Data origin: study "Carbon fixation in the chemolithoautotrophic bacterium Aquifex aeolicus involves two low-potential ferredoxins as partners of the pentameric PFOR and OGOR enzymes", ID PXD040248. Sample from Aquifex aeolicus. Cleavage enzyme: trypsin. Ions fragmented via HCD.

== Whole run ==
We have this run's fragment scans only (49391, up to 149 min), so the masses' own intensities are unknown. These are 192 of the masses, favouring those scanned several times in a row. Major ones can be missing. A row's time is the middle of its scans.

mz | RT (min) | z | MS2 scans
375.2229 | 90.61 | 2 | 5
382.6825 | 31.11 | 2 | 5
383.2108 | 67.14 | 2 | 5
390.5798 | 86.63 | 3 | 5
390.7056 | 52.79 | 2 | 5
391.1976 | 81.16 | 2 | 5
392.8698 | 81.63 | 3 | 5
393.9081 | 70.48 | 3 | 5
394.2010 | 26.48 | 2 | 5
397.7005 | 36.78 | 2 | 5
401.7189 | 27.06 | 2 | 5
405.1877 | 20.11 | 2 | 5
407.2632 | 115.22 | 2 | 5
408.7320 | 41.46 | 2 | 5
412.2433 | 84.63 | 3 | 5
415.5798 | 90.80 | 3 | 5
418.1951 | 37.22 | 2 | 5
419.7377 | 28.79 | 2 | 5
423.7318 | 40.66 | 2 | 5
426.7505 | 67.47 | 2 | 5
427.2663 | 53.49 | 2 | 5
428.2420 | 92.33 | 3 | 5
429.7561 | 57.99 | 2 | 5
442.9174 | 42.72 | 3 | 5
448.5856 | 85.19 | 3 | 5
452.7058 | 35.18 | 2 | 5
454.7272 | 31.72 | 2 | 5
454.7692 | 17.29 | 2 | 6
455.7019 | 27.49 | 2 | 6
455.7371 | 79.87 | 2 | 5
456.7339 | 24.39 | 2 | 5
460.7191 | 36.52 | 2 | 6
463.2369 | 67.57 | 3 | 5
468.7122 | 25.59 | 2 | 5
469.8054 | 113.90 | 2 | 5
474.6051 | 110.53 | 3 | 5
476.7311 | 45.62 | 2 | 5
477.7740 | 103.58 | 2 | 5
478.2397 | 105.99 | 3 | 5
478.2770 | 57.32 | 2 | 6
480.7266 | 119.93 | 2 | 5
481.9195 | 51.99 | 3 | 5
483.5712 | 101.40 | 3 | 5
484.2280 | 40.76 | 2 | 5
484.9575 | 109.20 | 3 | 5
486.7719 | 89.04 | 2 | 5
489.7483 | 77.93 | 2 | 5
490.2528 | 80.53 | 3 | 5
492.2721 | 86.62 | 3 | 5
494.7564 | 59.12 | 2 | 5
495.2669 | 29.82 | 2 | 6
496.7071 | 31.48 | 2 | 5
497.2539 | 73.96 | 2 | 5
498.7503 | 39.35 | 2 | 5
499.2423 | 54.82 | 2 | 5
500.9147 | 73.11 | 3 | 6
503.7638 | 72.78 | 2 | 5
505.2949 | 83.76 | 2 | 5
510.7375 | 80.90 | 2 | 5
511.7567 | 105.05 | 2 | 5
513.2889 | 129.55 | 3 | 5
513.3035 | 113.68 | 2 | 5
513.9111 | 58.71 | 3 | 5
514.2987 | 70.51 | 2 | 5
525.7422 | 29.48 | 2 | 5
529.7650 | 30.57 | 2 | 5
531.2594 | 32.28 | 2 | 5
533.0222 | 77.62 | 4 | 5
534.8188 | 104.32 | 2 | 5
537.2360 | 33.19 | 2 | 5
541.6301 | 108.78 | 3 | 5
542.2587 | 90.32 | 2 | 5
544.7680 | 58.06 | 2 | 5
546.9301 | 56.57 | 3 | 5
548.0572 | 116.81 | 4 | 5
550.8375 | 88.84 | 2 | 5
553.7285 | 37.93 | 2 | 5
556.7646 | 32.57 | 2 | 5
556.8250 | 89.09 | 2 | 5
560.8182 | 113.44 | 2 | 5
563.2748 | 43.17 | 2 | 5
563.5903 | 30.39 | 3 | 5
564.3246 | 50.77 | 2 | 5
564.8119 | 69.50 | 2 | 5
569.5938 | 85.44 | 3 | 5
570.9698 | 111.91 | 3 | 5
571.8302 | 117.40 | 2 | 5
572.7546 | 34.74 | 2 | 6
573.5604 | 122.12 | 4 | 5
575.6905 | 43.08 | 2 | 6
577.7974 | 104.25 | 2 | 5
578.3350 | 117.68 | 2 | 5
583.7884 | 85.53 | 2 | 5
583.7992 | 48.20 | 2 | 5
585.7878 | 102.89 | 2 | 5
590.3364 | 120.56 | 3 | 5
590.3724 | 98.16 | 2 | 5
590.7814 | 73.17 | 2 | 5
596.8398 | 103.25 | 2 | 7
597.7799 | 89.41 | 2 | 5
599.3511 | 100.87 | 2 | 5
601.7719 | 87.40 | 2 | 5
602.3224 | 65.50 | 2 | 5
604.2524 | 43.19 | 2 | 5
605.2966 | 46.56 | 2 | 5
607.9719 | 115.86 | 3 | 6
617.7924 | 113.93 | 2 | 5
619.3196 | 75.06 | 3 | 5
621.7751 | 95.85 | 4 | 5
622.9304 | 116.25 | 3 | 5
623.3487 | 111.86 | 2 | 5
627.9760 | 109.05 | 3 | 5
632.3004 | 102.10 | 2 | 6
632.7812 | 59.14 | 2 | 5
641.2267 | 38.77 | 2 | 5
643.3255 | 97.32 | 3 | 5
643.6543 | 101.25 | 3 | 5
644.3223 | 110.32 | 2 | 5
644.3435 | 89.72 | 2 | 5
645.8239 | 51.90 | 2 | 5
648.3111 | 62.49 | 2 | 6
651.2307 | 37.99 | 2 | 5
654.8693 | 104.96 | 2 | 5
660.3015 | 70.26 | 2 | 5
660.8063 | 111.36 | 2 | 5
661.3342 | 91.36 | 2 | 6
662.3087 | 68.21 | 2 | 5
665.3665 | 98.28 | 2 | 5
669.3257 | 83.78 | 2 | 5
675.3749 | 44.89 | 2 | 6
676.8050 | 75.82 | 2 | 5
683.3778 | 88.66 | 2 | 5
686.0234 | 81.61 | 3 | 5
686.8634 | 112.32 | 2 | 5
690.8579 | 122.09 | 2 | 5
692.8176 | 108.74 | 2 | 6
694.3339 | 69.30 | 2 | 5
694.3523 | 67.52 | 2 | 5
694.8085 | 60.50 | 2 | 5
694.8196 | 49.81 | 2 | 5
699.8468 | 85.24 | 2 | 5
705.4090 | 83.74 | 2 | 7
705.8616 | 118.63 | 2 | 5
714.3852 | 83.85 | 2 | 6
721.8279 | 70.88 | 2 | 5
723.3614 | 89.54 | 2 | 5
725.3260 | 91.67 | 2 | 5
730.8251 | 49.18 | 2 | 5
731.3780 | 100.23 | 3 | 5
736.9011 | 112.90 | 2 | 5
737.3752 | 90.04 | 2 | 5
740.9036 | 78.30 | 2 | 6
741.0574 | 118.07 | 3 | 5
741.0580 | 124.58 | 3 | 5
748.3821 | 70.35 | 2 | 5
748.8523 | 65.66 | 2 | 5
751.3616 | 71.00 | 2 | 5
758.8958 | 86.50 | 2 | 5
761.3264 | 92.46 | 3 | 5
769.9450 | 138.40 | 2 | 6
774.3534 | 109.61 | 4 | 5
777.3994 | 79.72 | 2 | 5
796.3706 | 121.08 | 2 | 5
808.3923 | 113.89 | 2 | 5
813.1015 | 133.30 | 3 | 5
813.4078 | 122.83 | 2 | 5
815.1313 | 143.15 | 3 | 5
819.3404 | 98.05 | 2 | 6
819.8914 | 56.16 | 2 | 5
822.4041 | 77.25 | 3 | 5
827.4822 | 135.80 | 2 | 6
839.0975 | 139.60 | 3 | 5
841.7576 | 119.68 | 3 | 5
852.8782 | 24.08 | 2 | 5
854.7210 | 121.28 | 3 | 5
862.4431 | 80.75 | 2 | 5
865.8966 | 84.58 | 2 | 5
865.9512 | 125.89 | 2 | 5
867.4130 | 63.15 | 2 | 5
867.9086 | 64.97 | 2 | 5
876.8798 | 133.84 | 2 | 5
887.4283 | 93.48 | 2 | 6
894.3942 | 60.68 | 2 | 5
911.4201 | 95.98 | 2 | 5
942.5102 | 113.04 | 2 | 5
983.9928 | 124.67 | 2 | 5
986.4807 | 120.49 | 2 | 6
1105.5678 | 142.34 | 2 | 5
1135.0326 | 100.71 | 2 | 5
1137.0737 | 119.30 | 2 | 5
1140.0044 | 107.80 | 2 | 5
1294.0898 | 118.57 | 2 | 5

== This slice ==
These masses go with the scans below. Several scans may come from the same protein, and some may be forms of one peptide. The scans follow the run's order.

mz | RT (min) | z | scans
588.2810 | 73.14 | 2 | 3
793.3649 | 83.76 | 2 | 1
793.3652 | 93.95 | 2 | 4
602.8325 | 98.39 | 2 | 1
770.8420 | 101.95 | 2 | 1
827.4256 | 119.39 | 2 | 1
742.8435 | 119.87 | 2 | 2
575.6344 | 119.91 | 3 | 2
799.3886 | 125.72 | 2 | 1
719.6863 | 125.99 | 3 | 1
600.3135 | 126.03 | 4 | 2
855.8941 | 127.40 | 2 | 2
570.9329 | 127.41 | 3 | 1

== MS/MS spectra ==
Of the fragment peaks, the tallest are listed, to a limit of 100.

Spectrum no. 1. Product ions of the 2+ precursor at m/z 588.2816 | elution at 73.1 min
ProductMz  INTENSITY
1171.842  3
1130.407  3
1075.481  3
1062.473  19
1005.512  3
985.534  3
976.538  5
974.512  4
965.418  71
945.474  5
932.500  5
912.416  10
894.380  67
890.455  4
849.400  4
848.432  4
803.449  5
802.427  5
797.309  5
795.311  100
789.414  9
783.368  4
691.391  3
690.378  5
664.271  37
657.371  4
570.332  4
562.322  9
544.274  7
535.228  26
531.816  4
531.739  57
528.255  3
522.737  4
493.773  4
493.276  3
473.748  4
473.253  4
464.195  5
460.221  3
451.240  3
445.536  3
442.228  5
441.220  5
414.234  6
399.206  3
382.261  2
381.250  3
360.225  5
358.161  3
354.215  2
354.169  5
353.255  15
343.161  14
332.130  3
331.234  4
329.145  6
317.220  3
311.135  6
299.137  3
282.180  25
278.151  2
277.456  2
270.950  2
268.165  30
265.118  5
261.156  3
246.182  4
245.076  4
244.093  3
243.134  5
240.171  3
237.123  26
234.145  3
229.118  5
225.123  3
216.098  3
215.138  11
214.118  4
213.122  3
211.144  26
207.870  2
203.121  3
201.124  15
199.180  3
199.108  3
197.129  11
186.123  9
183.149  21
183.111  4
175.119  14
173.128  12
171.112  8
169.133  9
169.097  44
Proposed peptides:
1. LPAVMEAC[Carbamidomethyl]ER: 99%
From: NADH dehydrogenase I chain G (nuoG, O66748)
Assigned peaks: {"169.097": "internal-PA", "171.112": "internal-AV", "175.119": "y1", "183.149": "a2", "211.144": "b2", "268.165": "internal-PAV", "282.180": "b3", "332.130": "internal-MEA", "353.255": "a4", "381.250": "b4", "399.206": "internal-PAVM", "464.195": "y3", "522.737": "y9-H2O++", "531.739": "y9++", "535.228": "y4", "664.271": "y5", "795.311": "y6", "894.380": "y7", "965.418": "y8", "1062.473": "y9"}

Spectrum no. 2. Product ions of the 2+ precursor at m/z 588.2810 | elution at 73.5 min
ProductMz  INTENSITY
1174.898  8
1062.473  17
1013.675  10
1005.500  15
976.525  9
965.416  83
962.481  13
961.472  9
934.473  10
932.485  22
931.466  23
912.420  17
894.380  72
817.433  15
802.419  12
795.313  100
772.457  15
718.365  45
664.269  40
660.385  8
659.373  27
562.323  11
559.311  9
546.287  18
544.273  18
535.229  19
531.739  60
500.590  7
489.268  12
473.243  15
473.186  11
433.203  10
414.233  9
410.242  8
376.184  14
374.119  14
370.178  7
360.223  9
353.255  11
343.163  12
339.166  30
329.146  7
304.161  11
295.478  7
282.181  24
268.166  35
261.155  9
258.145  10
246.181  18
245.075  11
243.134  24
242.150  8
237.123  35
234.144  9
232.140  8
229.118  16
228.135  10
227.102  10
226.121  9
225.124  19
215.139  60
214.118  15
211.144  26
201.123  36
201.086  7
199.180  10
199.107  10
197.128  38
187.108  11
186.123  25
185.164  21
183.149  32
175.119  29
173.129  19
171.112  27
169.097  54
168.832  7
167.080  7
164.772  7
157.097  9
Same precursor as scan 1 and at about the same time. The peaks in common include that scan's y1, y4, y5, y6, y7, y8, y9 and y9++.
Proposed peptides:
1. LPAVMEAC[Carbamidomethyl]ER: 99%
From: NADH dehydrogenase I chain G (nuoG, O66748)
Assigned peaks: {"175.119": "y1", "183.149": "a2", "211.144": "b2", "268.166": "internal-PAV", "282.181": "b3", "304.161": "y2", "531.739": "y9++", "535.229": "y4", "664.269": "y5", "795.313": "y6", "894.380": "y7", "965.416": "y8", "1062.473": "y9"}

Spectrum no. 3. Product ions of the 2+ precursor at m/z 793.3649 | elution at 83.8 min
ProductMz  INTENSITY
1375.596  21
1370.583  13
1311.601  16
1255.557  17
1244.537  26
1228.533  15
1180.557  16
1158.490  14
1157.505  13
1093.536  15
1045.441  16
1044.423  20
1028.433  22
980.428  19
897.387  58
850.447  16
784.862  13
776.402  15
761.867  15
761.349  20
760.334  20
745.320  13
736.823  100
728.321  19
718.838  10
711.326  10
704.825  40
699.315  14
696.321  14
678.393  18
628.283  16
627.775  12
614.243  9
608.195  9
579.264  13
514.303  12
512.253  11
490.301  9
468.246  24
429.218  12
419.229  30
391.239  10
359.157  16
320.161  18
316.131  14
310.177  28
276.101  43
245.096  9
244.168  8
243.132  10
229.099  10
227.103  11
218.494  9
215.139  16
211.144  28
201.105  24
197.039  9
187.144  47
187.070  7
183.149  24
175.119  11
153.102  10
Proposed peptides:
1. IPMSLM[Oxidation]GENEGTYK: 99%
From: NADH dehydrogenase I chain G (nuoG, O66748)
Assigned peaks: {"183.149": "a2", "211.144": "b2", "310.177": "y2", "316.131": "internal-PMS", "429.218": "b4", "468.246": "y4", "579.264": "y10++", "704.825": "y13-CH4SO++", "711.326": "y6", "728.321": "y13-NH3++", "736.823": "y13++", "784.862": "precursor-NH3++", "897.387": "y8", "980.428": "y9-CH4SO", "1044.423": "y9", "1157.505": "y10", "1158.490": "b11-NH3", "1244.537": "y11", "1375.596": "y12"}

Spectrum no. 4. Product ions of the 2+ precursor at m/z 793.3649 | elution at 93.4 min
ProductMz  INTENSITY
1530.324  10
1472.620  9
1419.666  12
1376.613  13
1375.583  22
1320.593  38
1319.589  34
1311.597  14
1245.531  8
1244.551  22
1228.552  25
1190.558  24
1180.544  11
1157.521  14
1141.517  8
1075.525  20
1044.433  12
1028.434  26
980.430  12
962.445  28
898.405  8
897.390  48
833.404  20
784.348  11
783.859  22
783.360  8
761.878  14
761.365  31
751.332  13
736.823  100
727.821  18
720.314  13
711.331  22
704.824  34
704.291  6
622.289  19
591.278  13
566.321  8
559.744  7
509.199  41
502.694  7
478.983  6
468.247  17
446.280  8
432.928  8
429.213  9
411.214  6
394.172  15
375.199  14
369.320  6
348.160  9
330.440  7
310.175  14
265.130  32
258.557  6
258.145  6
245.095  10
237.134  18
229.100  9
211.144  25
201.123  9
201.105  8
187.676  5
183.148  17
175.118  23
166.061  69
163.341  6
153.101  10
The same precursor as scan 3, but 10 min later. Shared peaks include that scan's y4, y6, y8, y9, y10, y11, y12 and y13++.
Proposed peptides:
1. IPMSLM[Oxidation]GENEGTYK: 95%
From: NADH dehydrogenase I chain G (nuoG, O66748)
Assigned peaks: {"183.148": "a2", "211.144": "b2", "310.175": "y2", "348.160": "internal-SLM[Oxidation]", "411.214": "b4-H2O", "429.213": "b4", "468.247": "y4", "704.824": "y13-CH4SO++", "711.331": "y6", "727.821": "y13-H2O++", "736.823": "y13++", "761.365": "precursor-CH4SO++", "784.348": "precursor-H2O++", "897.390": "y8", "980.430": "y9-CH4SO", "1044.433": "y9", "1157.521": "y10", "1180.544": "y11-CH4SO", "1244.551": "y11", "1375.583": "y12", "1472.620": "y13"}

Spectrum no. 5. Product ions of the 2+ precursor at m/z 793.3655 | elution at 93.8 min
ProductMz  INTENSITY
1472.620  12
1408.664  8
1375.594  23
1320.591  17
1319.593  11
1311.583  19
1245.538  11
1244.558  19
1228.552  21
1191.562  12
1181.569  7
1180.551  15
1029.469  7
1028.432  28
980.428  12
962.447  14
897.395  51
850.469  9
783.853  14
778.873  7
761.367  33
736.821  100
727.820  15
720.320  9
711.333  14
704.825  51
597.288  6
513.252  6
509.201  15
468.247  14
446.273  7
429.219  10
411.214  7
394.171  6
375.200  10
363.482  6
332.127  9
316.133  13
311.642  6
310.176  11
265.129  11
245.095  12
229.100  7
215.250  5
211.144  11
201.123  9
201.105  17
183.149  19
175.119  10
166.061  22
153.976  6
The same precursor as scan 3, but 10 min later. A modification may sit on another residue here, which would move the fragments between the two sites. Shared peaks include scan 3's b2, y2, y4, y6, y8, y12 and y13++.
Proposed peptides:
1. IPM[Oxidation]SLMGENEGTYK: 70%
2. IPMSLM[Oxidation]GENEGTYK: 30%
From: NADH dehydrogenase I chain G (nuoG, O66748)
Assigned peaks (first sequence): {"183.149": "a2", "201.123": "internal-SL", "211.144": "b2", "245.095": "internal-PM[Oxidation]", "310.176": "y2", "332.127": "internal-PM[Oxidation]S", "468.247": "y4", "597.288": "y5", "704.825": "y13-CH4SO++", "711.333": "y6", "727.820": "y13-H2O++", "736.821": "y13++", "761.367": "precursor-CH4SO++", "897.395": "y8", "1028.432": "y9", "1228.552": "y11", "1311.583": "y12-CH4SO", "1375.594": "y12", "1472.620": "y13"}

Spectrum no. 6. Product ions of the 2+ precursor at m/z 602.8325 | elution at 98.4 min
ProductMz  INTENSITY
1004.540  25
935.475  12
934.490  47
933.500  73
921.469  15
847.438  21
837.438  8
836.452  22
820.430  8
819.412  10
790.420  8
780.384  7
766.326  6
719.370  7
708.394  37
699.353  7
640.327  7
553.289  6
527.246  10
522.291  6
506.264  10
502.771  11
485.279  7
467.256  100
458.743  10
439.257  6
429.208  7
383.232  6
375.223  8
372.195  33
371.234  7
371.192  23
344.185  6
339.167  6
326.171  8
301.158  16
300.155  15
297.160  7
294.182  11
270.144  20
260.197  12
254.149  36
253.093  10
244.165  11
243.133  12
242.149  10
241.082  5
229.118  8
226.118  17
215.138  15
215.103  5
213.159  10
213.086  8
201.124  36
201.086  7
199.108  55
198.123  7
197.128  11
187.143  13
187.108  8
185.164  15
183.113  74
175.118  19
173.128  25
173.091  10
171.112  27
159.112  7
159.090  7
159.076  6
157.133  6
Proposed peptides:
1. VTAPQSVDLFK: 99%
From: NADH dehydrogenase I chain G (nuoG, O66748)
Assigned peaks: {"159.112": "internal-SV-CO", "173.091": "internal-TA", "173.128": "a2", "183.113": "b2-H2O", "187.108": "internal-SV", "198.123": "internal-PQ-CO", "201.124": "b2", "215.103": "internal-VD", "226.118": "internal-PQ", "229.118": "internal-DL", "244.165": "a3", "254.149": "b3-H2O", "270.144": "internal-TAP", "294.182": "y2", "458.743": "y8-NH3++", "467.256": "y8++", "502.771": "y9++", "522.291": "y4", "527.246": "internal-PQSVD", "553.289": "y10++", "640.327": "internal-PQSVDL", "708.394": "y6", "780.384": "b8-H2O", "819.412": "y7-NH3", "836.452": "y7", "933.500": "y8", "1004.540": "y9"}

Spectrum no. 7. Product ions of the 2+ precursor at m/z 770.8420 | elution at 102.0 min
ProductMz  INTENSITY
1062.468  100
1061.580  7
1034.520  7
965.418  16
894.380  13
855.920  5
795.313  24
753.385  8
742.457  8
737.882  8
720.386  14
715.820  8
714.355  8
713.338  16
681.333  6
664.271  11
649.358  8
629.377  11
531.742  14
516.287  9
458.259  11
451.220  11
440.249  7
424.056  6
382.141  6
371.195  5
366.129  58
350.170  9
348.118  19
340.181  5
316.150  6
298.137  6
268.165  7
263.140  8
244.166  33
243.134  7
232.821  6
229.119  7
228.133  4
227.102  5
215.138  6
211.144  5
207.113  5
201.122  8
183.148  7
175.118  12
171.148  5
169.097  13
Compared with scan 1, this peptide measures about 365.12 Da heavier. The peaks in common include that scan's y1, y5, y6, y7, y8, y9 and y9++.
Proposed peptides:
1. YSDLPAVMEAC[Carbamidomethyl]ER: 99%
From: NADH dehydrogenase I chain G (nuoG, O66748)
Assigned peaks: {"169.097": "internal-PA", "175.118": "y1", "183.148": "internal-LP-CO", "201.122": "internal-DL-CO", "211.144": "internal-LP", "229.119": "internal-DL", "268.165": "internal-PAV", "298.137": "internal-SDL-H2O", "316.150": "internal-SDL", "348.118": "b3-H2O", "366.129": "b3", "531.742": "y9++", "664.271": "y5", "795.313": "y6", "894.380": "y7", "965.418": "y8", "1062.468": "y9"}

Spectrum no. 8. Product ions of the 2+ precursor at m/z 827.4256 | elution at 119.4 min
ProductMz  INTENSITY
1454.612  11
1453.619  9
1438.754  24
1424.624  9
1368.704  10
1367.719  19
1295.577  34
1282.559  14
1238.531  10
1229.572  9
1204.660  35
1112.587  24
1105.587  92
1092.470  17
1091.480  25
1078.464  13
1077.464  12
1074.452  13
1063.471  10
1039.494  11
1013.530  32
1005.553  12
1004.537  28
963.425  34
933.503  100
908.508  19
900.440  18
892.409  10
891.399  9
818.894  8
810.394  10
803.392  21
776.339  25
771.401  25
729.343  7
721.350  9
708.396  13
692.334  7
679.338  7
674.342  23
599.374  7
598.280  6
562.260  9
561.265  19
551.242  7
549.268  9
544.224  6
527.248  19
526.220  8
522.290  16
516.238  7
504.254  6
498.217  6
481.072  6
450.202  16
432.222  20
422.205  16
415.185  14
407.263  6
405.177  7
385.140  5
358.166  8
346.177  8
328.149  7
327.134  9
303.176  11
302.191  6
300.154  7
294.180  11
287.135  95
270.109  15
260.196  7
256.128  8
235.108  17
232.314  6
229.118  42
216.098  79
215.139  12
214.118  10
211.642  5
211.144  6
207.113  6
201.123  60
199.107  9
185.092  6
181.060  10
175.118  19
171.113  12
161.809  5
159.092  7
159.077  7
Relative to scan 6, the neutral mass is about 449.19 Da heavier. Shared peaks include scan 6's y2, y4, y6, y8 and y9.
Proposed peptides:
1. SQAYVTAPQSVDLFK: 99%
From: NADH dehydrogenase I chain G (nuoG, O66748)
Assigned peaks: {"216.098": "b2", "270.109": "b3-NH3", "287.135": "b3", "294.180": "y2", "407.263": "y3", "422.205": "a4", "450.202": "b4", "522.290": "y4", "527.248": "internal-PQSVD", "549.268": "b5", "708.396": "y6", "721.350": "b7", "933.503": "y8", "1004.537": "y9", "1105.587": "y10", "1204.660": "y11", "1229.572": "b12-H2O", "1367.719": "y12", "1438.754": "y13"}

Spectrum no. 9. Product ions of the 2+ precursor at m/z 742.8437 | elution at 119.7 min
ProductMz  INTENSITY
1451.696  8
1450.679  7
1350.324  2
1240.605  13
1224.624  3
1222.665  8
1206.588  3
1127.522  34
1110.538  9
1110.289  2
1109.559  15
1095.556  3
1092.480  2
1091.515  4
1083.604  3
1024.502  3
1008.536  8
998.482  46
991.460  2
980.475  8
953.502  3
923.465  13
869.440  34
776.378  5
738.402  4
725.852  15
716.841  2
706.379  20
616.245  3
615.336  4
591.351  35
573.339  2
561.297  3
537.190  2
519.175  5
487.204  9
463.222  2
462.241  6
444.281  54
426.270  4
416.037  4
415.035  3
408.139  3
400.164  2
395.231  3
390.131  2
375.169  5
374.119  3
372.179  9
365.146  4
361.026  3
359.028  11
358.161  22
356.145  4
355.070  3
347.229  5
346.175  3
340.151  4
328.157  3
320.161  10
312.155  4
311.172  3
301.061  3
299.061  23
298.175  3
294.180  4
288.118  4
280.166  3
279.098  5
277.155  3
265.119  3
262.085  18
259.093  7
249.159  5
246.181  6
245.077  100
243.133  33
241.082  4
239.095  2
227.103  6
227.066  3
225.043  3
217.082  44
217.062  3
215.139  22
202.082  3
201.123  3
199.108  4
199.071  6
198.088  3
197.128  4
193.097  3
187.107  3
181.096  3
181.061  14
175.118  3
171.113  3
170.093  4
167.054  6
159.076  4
Proposed peptides:
1. DELEEYDFPTVK: 99%
From: NADH dehydrogenase I chain G (nuoG, O66748)
Assigned peaks: {"171.113": "internal-PT-CO", "181.096": "internal-PT-H2O", "199.108": "internal-PT", "201.123": "internal-TV", "215.139": "internal-EL-CO", "217.082": "a2", "227.066": "b2-H2O", "241.082": "internal-EE-H2O", "243.133": "internal-EL", "245.077": "b2", "246.181": "y2", "259.093": "internal-EE", "279.098": "internal-YD", "280.166": "internal-PTV-H2O", "298.175": "internal-PTV", "340.151": "b3-H2O", "346.175": "internal-FPT", "347.229": "y3", "358.161": "b3", "372.179": "internal-ELE", "390.131": "internal-EYD-H2O", "408.139": "internal-EYD", "426.270": "y4-H2O", "444.281": "y4", "487.204": "b4", "573.339": "y5-H2O", "591.351": "y5", "616.245": "b5", "706.379": "y6", "869.440": "y7", "980.475": "y8-H2O", "998.482": "y8", "1127.522": "y9", "1240.605": "y10"}

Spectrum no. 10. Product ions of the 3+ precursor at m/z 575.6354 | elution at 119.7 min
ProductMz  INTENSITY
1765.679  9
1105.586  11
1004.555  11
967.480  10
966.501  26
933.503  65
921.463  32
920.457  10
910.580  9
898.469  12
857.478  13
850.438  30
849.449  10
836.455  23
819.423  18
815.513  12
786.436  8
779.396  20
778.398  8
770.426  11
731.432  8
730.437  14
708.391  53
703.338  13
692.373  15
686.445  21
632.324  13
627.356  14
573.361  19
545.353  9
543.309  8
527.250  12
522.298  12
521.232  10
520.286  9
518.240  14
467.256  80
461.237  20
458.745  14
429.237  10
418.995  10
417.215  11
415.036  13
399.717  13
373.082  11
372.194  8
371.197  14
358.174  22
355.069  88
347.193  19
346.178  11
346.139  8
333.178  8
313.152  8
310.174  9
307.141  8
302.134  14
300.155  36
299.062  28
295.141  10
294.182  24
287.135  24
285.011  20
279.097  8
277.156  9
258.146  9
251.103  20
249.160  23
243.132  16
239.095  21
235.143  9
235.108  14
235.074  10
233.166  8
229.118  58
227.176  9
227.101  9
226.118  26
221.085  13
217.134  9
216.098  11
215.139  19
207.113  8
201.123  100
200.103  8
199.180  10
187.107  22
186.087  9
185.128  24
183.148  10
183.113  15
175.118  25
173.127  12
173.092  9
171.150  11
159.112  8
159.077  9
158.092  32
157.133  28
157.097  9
Against scan 8, this peptide measures about 71.05 Da heavier. The peaks in common include scan 8's y2, y4, y6, y8, y9 and y10. Moved by the same mass: that scan's b3 to 358.174 (b4 here).
Proposed peptides:
1. ASQAYVTAPQSVDLFK: 99%
From: NADH dehydrogenase I chain G (nuoG, O66748)
Assigned peaks: {"159.077": "b2", "277.156": "y2-NH3", "287.135": "b3", "294.182": "y2", "295.141": "internal-PQS-H2O", "302.134": "internal-SVD", "313.152": "internal-PQS", "358.174": "b4", "458.745": "y8-NH3++", "467.256": "y8++", "521.232": "b5", "522.298": "y4", "527.250": "internal-PQSVD", "703.338": "b7-H2O", "708.391": "y6", "819.423": "y7-NH3", "836.455": "y7", "933.503": "y8", "1004.555": "y9", "1105.586": "y10"}

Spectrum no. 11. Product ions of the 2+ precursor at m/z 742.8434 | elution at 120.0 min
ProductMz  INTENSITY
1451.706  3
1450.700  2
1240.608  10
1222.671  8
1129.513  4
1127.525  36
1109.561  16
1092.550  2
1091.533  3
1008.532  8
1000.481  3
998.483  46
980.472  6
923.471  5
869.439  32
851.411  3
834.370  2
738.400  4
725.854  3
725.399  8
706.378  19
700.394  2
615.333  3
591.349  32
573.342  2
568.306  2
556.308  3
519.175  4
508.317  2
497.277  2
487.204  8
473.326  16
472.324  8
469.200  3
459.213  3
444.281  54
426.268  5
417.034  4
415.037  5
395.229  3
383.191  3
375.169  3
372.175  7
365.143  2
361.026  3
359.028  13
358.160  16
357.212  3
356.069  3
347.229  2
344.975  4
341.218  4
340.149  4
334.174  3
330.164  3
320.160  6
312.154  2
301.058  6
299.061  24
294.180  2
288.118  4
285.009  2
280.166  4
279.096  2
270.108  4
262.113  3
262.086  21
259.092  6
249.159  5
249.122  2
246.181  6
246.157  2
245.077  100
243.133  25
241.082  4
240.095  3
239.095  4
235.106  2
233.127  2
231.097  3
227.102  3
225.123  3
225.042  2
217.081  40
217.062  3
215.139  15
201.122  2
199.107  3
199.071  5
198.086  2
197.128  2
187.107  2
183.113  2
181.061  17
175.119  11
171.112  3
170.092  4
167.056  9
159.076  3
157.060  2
The same precursor as scan 9 and at about the same time. The peaks in common include that scan's y3, y4, y5, y6, y7, y8, y9 and y10.
Proposed peptides:
1. DELEEYDFPTVK: 99%
From: NADH dehydrogenase I chain G (nuoG, O66748)
Assigned peaks: {"171.112": "internal-PT-CO", "183.113": "internal-TV-H2O", "199.107": "internal-PT", "201.122": "internal-TV", "215.139": "internal-EL-CO", "217.081": "a2", "225.123": "internal-EL-H2O", "231.097": "internal-EE-CO", "241.082": "internal-EE-H2O", "243.133": "internal-EL", "245.077": "b2", "246.181": "y2", "259.092": "internal-EE", "279.096": "internal-YD", "330.164": "a3", "340.149": "b3-H2O", "347.229": "y3", "358.160": "b3", "372.175": "internal-ELE", "426.268": "y4-H2O", "444.281": "y4", "487.204": "b4", "573.342": "y5-H2O", "591.349": "y5", "706.378": "y6", "869.439": "y7", "980.472": "y8-H2O", "998.483": "y8", "1127.525": "y9", "1240.608": "y10"}

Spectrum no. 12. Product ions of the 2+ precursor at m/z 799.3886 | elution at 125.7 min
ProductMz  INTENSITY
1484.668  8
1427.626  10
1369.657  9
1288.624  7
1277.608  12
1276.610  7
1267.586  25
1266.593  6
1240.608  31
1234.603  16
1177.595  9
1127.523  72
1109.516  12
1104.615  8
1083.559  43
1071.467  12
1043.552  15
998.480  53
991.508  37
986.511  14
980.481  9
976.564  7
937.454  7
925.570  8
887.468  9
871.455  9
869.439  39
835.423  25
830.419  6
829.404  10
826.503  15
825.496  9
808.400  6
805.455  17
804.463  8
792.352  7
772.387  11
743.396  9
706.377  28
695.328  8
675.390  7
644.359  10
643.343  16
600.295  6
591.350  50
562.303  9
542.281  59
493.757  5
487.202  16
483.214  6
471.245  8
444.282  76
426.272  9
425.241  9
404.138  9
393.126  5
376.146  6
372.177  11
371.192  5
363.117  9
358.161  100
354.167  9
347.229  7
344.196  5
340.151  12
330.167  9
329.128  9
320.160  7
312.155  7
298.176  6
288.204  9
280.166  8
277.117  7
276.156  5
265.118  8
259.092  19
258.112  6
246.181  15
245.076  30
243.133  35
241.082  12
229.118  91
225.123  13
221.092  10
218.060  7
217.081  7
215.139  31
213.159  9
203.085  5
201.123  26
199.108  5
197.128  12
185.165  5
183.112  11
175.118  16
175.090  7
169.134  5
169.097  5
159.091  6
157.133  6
Relative to scan 9, this peptide measures about 113.09 Da heavier. The peaks in common include that scan's y3, y4, y5, y6, y7, y8, y9 and y10. Moved by the same mass: scan 9's b2 to 358.161 (b3 here), b3 to 471.245 (b4 here).
Proposed peptides:
1. LDELEEYDFPTVK: 99%
From: NADH dehydrogenase I chain G (nuoG, O66748)
Assigned peaks: {"199.108": "internal-PT", "201.123": "a2", "215.139": "internal-EL-CO", "217.081": "internal-DE-CO", "225.123": "internal-EL-H2O", "229.118": "b2", "241.082": "internal-EE-H2O", "243.133": "internal-EL", "245.076": "internal-DE", "246.181": "y2", "259.092": "internal-EE", "280.166": "internal-PTV-H2O", "298.176": "internal-PTV", "330.167": "a3", "340.151": "b3-H2O", "347.229": "y3", "354.167": "internal-ELE-H2O", "358.161": "b3", "372.177": "internal-ELE", "426.272": "y4-H2O", "444.282": "y4", "471.245": "b4", "487.202": "internal-DELE", "591.350": "y5", "706.377": "y6", "869.439": "y7", "980.481": "y8-H2O", "998.480": "y8", "1109.516": "y9-H2O", "1127.523": "y9", "1240.608": "y10", "1369.657": "y11", "1484.668": "y12"}

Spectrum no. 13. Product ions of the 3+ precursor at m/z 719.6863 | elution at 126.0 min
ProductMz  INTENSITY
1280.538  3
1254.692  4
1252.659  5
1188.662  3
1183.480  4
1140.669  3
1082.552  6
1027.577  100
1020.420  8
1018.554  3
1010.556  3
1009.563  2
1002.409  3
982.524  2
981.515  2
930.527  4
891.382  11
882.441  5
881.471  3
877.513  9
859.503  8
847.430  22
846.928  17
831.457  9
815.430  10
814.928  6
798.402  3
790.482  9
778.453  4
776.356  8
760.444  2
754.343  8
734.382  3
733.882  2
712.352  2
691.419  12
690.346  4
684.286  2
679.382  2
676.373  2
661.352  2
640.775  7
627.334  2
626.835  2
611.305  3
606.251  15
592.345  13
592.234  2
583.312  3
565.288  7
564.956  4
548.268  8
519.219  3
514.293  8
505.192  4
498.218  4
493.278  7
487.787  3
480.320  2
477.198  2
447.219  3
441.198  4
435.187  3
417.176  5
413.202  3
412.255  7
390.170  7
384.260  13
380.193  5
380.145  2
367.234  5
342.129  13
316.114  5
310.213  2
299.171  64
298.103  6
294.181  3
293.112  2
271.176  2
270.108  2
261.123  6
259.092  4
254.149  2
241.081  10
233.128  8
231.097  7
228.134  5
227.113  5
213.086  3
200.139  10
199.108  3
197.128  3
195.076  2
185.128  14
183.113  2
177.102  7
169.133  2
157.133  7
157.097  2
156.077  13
Proposed peptides:
1. LEHLVVVSPYEDGLSEYAH: 99%
From: NADH dehydrogenase I chain G (nuoG, O66748)
Assigned peaks: {"156.077": "y1", "227.113": "y2", "380.145": "internal-SEY", "380.193": "b3", "477.198": "internal-SPYE", "487.787": "b9++", "493.278": "b4", "505.192": "internal-PYED", "519.219": "y4", "592.345": "b5", "606.251": "y5", "640.775": "y11++", "684.286": "y12++", "691.419": "b6", "776.356": "y7", "790.482": "b7", "859.503": "b8-H2O", "877.513": "b8", "891.382": "y8", "1002.409": "y9-H2O", "1020.420": "y9", "1183.480": "y10", "1280.538": "y11"}

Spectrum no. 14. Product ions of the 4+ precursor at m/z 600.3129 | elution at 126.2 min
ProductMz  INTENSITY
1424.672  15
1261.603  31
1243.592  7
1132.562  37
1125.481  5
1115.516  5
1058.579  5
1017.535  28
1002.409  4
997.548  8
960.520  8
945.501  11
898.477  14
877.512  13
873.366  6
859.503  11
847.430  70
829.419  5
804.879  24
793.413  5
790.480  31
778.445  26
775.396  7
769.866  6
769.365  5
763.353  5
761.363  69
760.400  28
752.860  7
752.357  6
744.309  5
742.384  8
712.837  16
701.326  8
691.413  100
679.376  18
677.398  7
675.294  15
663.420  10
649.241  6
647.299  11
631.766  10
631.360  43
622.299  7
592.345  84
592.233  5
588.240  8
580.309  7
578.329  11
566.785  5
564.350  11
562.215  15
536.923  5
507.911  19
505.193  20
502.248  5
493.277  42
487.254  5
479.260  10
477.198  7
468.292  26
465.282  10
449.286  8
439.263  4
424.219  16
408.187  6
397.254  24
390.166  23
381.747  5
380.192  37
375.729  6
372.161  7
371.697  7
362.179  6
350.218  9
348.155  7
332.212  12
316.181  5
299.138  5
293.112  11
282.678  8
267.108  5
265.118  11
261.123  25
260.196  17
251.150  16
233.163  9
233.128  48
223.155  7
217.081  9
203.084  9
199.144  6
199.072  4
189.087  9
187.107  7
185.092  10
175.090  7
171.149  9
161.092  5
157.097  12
Compared with scan 13, this peptide measures about 241.19 Da heavier. Shared peaks include scan 13's b3, b4, b5, b6, b7 and b8. Moved by the same mass: that scan's y1 to 397.254 (y3 here), y2 to 468.292 (y4 here), y4 to 760.400 (y6 here), y5 to 847.430 (y7 here), y7 to 1017.535 (y9 here).
Proposed peptides:
1. LEHLVVVSPYEDGLSEYAHIK: 99%
From: NADH dehydrogenase I chain G (nuoG, O66748)
Assigned peaks: {"157.097": "internal-SP-CO", "171.149": "internal-VV-CO", "185.092": "internal-SP", "187.107": "internal-VS", "189.087": "internal-SE-CO", "199.072": "internal-SE-H2O", "199.144": "internal-VV", "217.081": "internal-SE", "223.155": "internal-HL-CO", "233.128": "internal-PY-CO", "251.150": "internal-HL", "260.196": "y2", "261.123": "internal-PY", "265.118": "internal-YE-CO", "267.108": "internal-EH", "293.112": "internal-YE", "316.181": "y5++", "348.155": "internal-SPY", "350.218": "internal-HLV", "362.179": "b3-H2O", "371.697": "y6-H2O++", "380.192": "b3", "390.166": "internal-PYE", "397.254": "y3", "424.219": "y7++", "439.263": "b8++", "449.286": "internal-HLVV", "465.282": "a4", "468.292": "y4", "477.198": "internal-SPYE", "479.260": "internal-EHLV", "493.277": "b4", "505.193": "internal-PYED", "507.911": "y13+++", "536.923": "y14+++", "562.215": "internal-PYEDG", "564.350": "a5", "566.785": "y10++", "592.345": "b5", "622.299": "y11-H2O++", "631.360": "y5", "663.420": "a6", "675.294": "internal-PYEDGL", "691.413": "b6", "712.837": "y12++", "742.384": "y6-H2O", "752.357": "y13-H2O++", "752.860": "y13-H2O++ isotope", "760.400": "y6", "761.363": "y13++", "790.480": "b7", "804.879": "y14++", "829.419": "y7-H2O", "847.430": "y7", "859.503": "b8-H2O", "877.512": "b8", "960.520": "y8", "1017.535": "y9", "1132.562": "y10", "1243.592": "y11-H2O", "1261.603": "y11", "1424.672": "y12"}

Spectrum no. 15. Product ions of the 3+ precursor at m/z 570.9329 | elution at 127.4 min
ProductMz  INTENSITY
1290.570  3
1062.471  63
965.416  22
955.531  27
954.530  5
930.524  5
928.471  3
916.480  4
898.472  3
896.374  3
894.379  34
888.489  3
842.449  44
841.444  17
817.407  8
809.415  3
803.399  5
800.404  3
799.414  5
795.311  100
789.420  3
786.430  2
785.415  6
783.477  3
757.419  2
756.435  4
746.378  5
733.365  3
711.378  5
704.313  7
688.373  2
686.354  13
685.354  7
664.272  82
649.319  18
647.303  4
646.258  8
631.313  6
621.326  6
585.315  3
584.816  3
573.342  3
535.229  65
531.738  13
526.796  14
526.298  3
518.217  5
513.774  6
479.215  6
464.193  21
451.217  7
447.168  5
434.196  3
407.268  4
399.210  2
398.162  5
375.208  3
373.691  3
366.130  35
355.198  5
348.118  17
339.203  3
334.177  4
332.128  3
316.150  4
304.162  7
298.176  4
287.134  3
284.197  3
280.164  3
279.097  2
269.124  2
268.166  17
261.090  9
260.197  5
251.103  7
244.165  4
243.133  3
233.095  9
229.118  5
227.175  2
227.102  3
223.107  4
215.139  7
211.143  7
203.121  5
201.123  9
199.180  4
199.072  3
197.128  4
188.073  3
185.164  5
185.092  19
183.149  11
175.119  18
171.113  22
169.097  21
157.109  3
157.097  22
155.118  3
Relative to scan 7, the neutral mass is about 170.11 Da heavier. Shared peaks include scan 7's y1, y5, y6, y7, y8, y9 and y9++.
Proposed peptides:
1. GIYSDLPAVMEAC[Carbamidomethyl]ER: 99%
From: NADH dehydrogenase I chain G (nuoG, O66748)
Assigned peaks: {"157.109": "y1-H2O", "169.097": "internal-PA", "171.113": "b2", "175.119": "y1", "183.149": "internal-LP-CO", "201.123": "internal-DL-CO", "211.143": "internal-LP", "223.107": "internal-YS-CO", "229.118": "internal-DL", "233.095": "internal-ME-CO", "251.103": "internal-YS", "261.090": "internal-ME", "268.166": "internal-PAV", "287.134": "y2-NH3", "304.162": "y2", "316.150": "internal-SDL", "332.128": "internal-MEA", "334.177": "b3", "348.118": "internal-YSD-H2O", "366.130": "internal-YSD", "398.162": "y6++", "447.168": "y3-NH3", "464.193": "y3", "479.215": "internal-IYSD", "531.738": "y9++", "535.229": "y4", "621.326": "a6", "631.313": "b6-H2O", "646.258": "y5-H2O", "649.319": "b6", "664.272": "y5", "746.378": "b7", "789.420": "a8", "795.311": "y6", "817.407": "b8", "894.379": "y7", "898.472": "b9-H2O", "916.480": "b9", "965.416": "y8", "1062.471": "y9", "1290.570": "y11"}

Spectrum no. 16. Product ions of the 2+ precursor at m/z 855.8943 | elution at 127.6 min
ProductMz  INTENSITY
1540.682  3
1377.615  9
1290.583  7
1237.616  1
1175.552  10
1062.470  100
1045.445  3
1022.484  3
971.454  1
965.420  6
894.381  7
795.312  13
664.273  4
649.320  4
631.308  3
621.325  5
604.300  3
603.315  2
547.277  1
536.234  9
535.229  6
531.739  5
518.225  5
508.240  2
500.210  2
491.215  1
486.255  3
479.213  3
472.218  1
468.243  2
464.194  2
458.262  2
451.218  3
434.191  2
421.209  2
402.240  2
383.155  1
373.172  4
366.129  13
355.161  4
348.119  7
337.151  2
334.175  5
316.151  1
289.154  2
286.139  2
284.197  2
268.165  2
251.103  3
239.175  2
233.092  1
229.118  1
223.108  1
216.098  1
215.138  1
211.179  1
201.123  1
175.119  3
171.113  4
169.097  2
The same neutral mass as scan 15, at another charge and at about the same time. Shared peaks include scan 15's y4, y5, y6, y7, y8, y9, y9++ and y11.
Proposed peptides:
1. GIYSDLPAVMEAC[Carbamidomethyl]ER: 99%
From: NADH dehydrogenase I chain G (nuoG, O66748)
Assigned peaks: {"169.097": "internal-PA", "171.113": "b2", "175.119": "y1", "201.123": "internal-DL-CO", "223.108": "internal-YS-CO", "229.118": "internal-DL", "233.092": "internal-YS-H2O", "251.103": "internal-YS", "268.165": "internal-PAV", "316.151": "internal-SDL", "334.175": "b3", "348.119": "internal-YSD-H2O", "366.129": "internal-YSD", "421.209": "b4", "464.194": "y3", "479.213": "internal-IYSD", "508.240": "a5", "518.225": "b5-H2O", "531.739": "y9++", "535.229": "y4", "536.234": "b5", "621.325": "a6", "631.308": "b6-H2O", "649.320": "b6", "664.273": "y5", "795.312": "y6", "894.381": "y7", "965.420": "y8", "1045.445": "y9-NH3", "1062.470": "y9", "1175.552": "y10", "1290.583": "y11", "1377.615": "y12", "1540.682": "y13"}

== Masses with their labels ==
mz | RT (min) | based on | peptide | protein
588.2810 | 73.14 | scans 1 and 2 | LPAVMEAC[Carbamidomethyl]ER | nuoG
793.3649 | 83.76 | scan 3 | IPMSLM[Oxidation]GENEGTYK | nuoG
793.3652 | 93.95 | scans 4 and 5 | IPMSLM[Oxidation]GENEGTYK | nuoG
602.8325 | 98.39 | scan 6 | VTAPQSVDLFK | nuoG
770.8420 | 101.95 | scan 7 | YSDLPAVMEAC[Carbamidomethyl]ER | nuoG
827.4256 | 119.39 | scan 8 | SQAYVTAPQSVDLFK | nuoG
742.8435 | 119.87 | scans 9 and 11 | DELEEYDFPTVK | nuoG
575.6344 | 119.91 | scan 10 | ASQAYVTAPQSVDLFK | nuoG
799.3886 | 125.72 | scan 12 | LDELEEYDFPTVK | nuoG
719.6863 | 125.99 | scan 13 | LEHLVVVSPYEDGLSEYAH | nuoG
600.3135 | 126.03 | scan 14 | LEHLVVVSPYEDGLSEYAHIK | nuoG
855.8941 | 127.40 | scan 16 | GIYSDLPAVMEAC[Carbamidomethyl]ER | nuoG
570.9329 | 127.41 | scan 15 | GIYSDLPAVMEAC[Carbamidomethyl]ER | nuoG

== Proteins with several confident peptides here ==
- Scans 1, 2, 3, 4, 5, 6, 7, 8, 9, 10, 11, 12, 13, 14, 15 and 16: 11 peptides of NADH dehydrogenase I chain G (nuoG, O66748). These scans cover residues 335-350, 352-364, 472-486 and 515-549 of its 632 residues.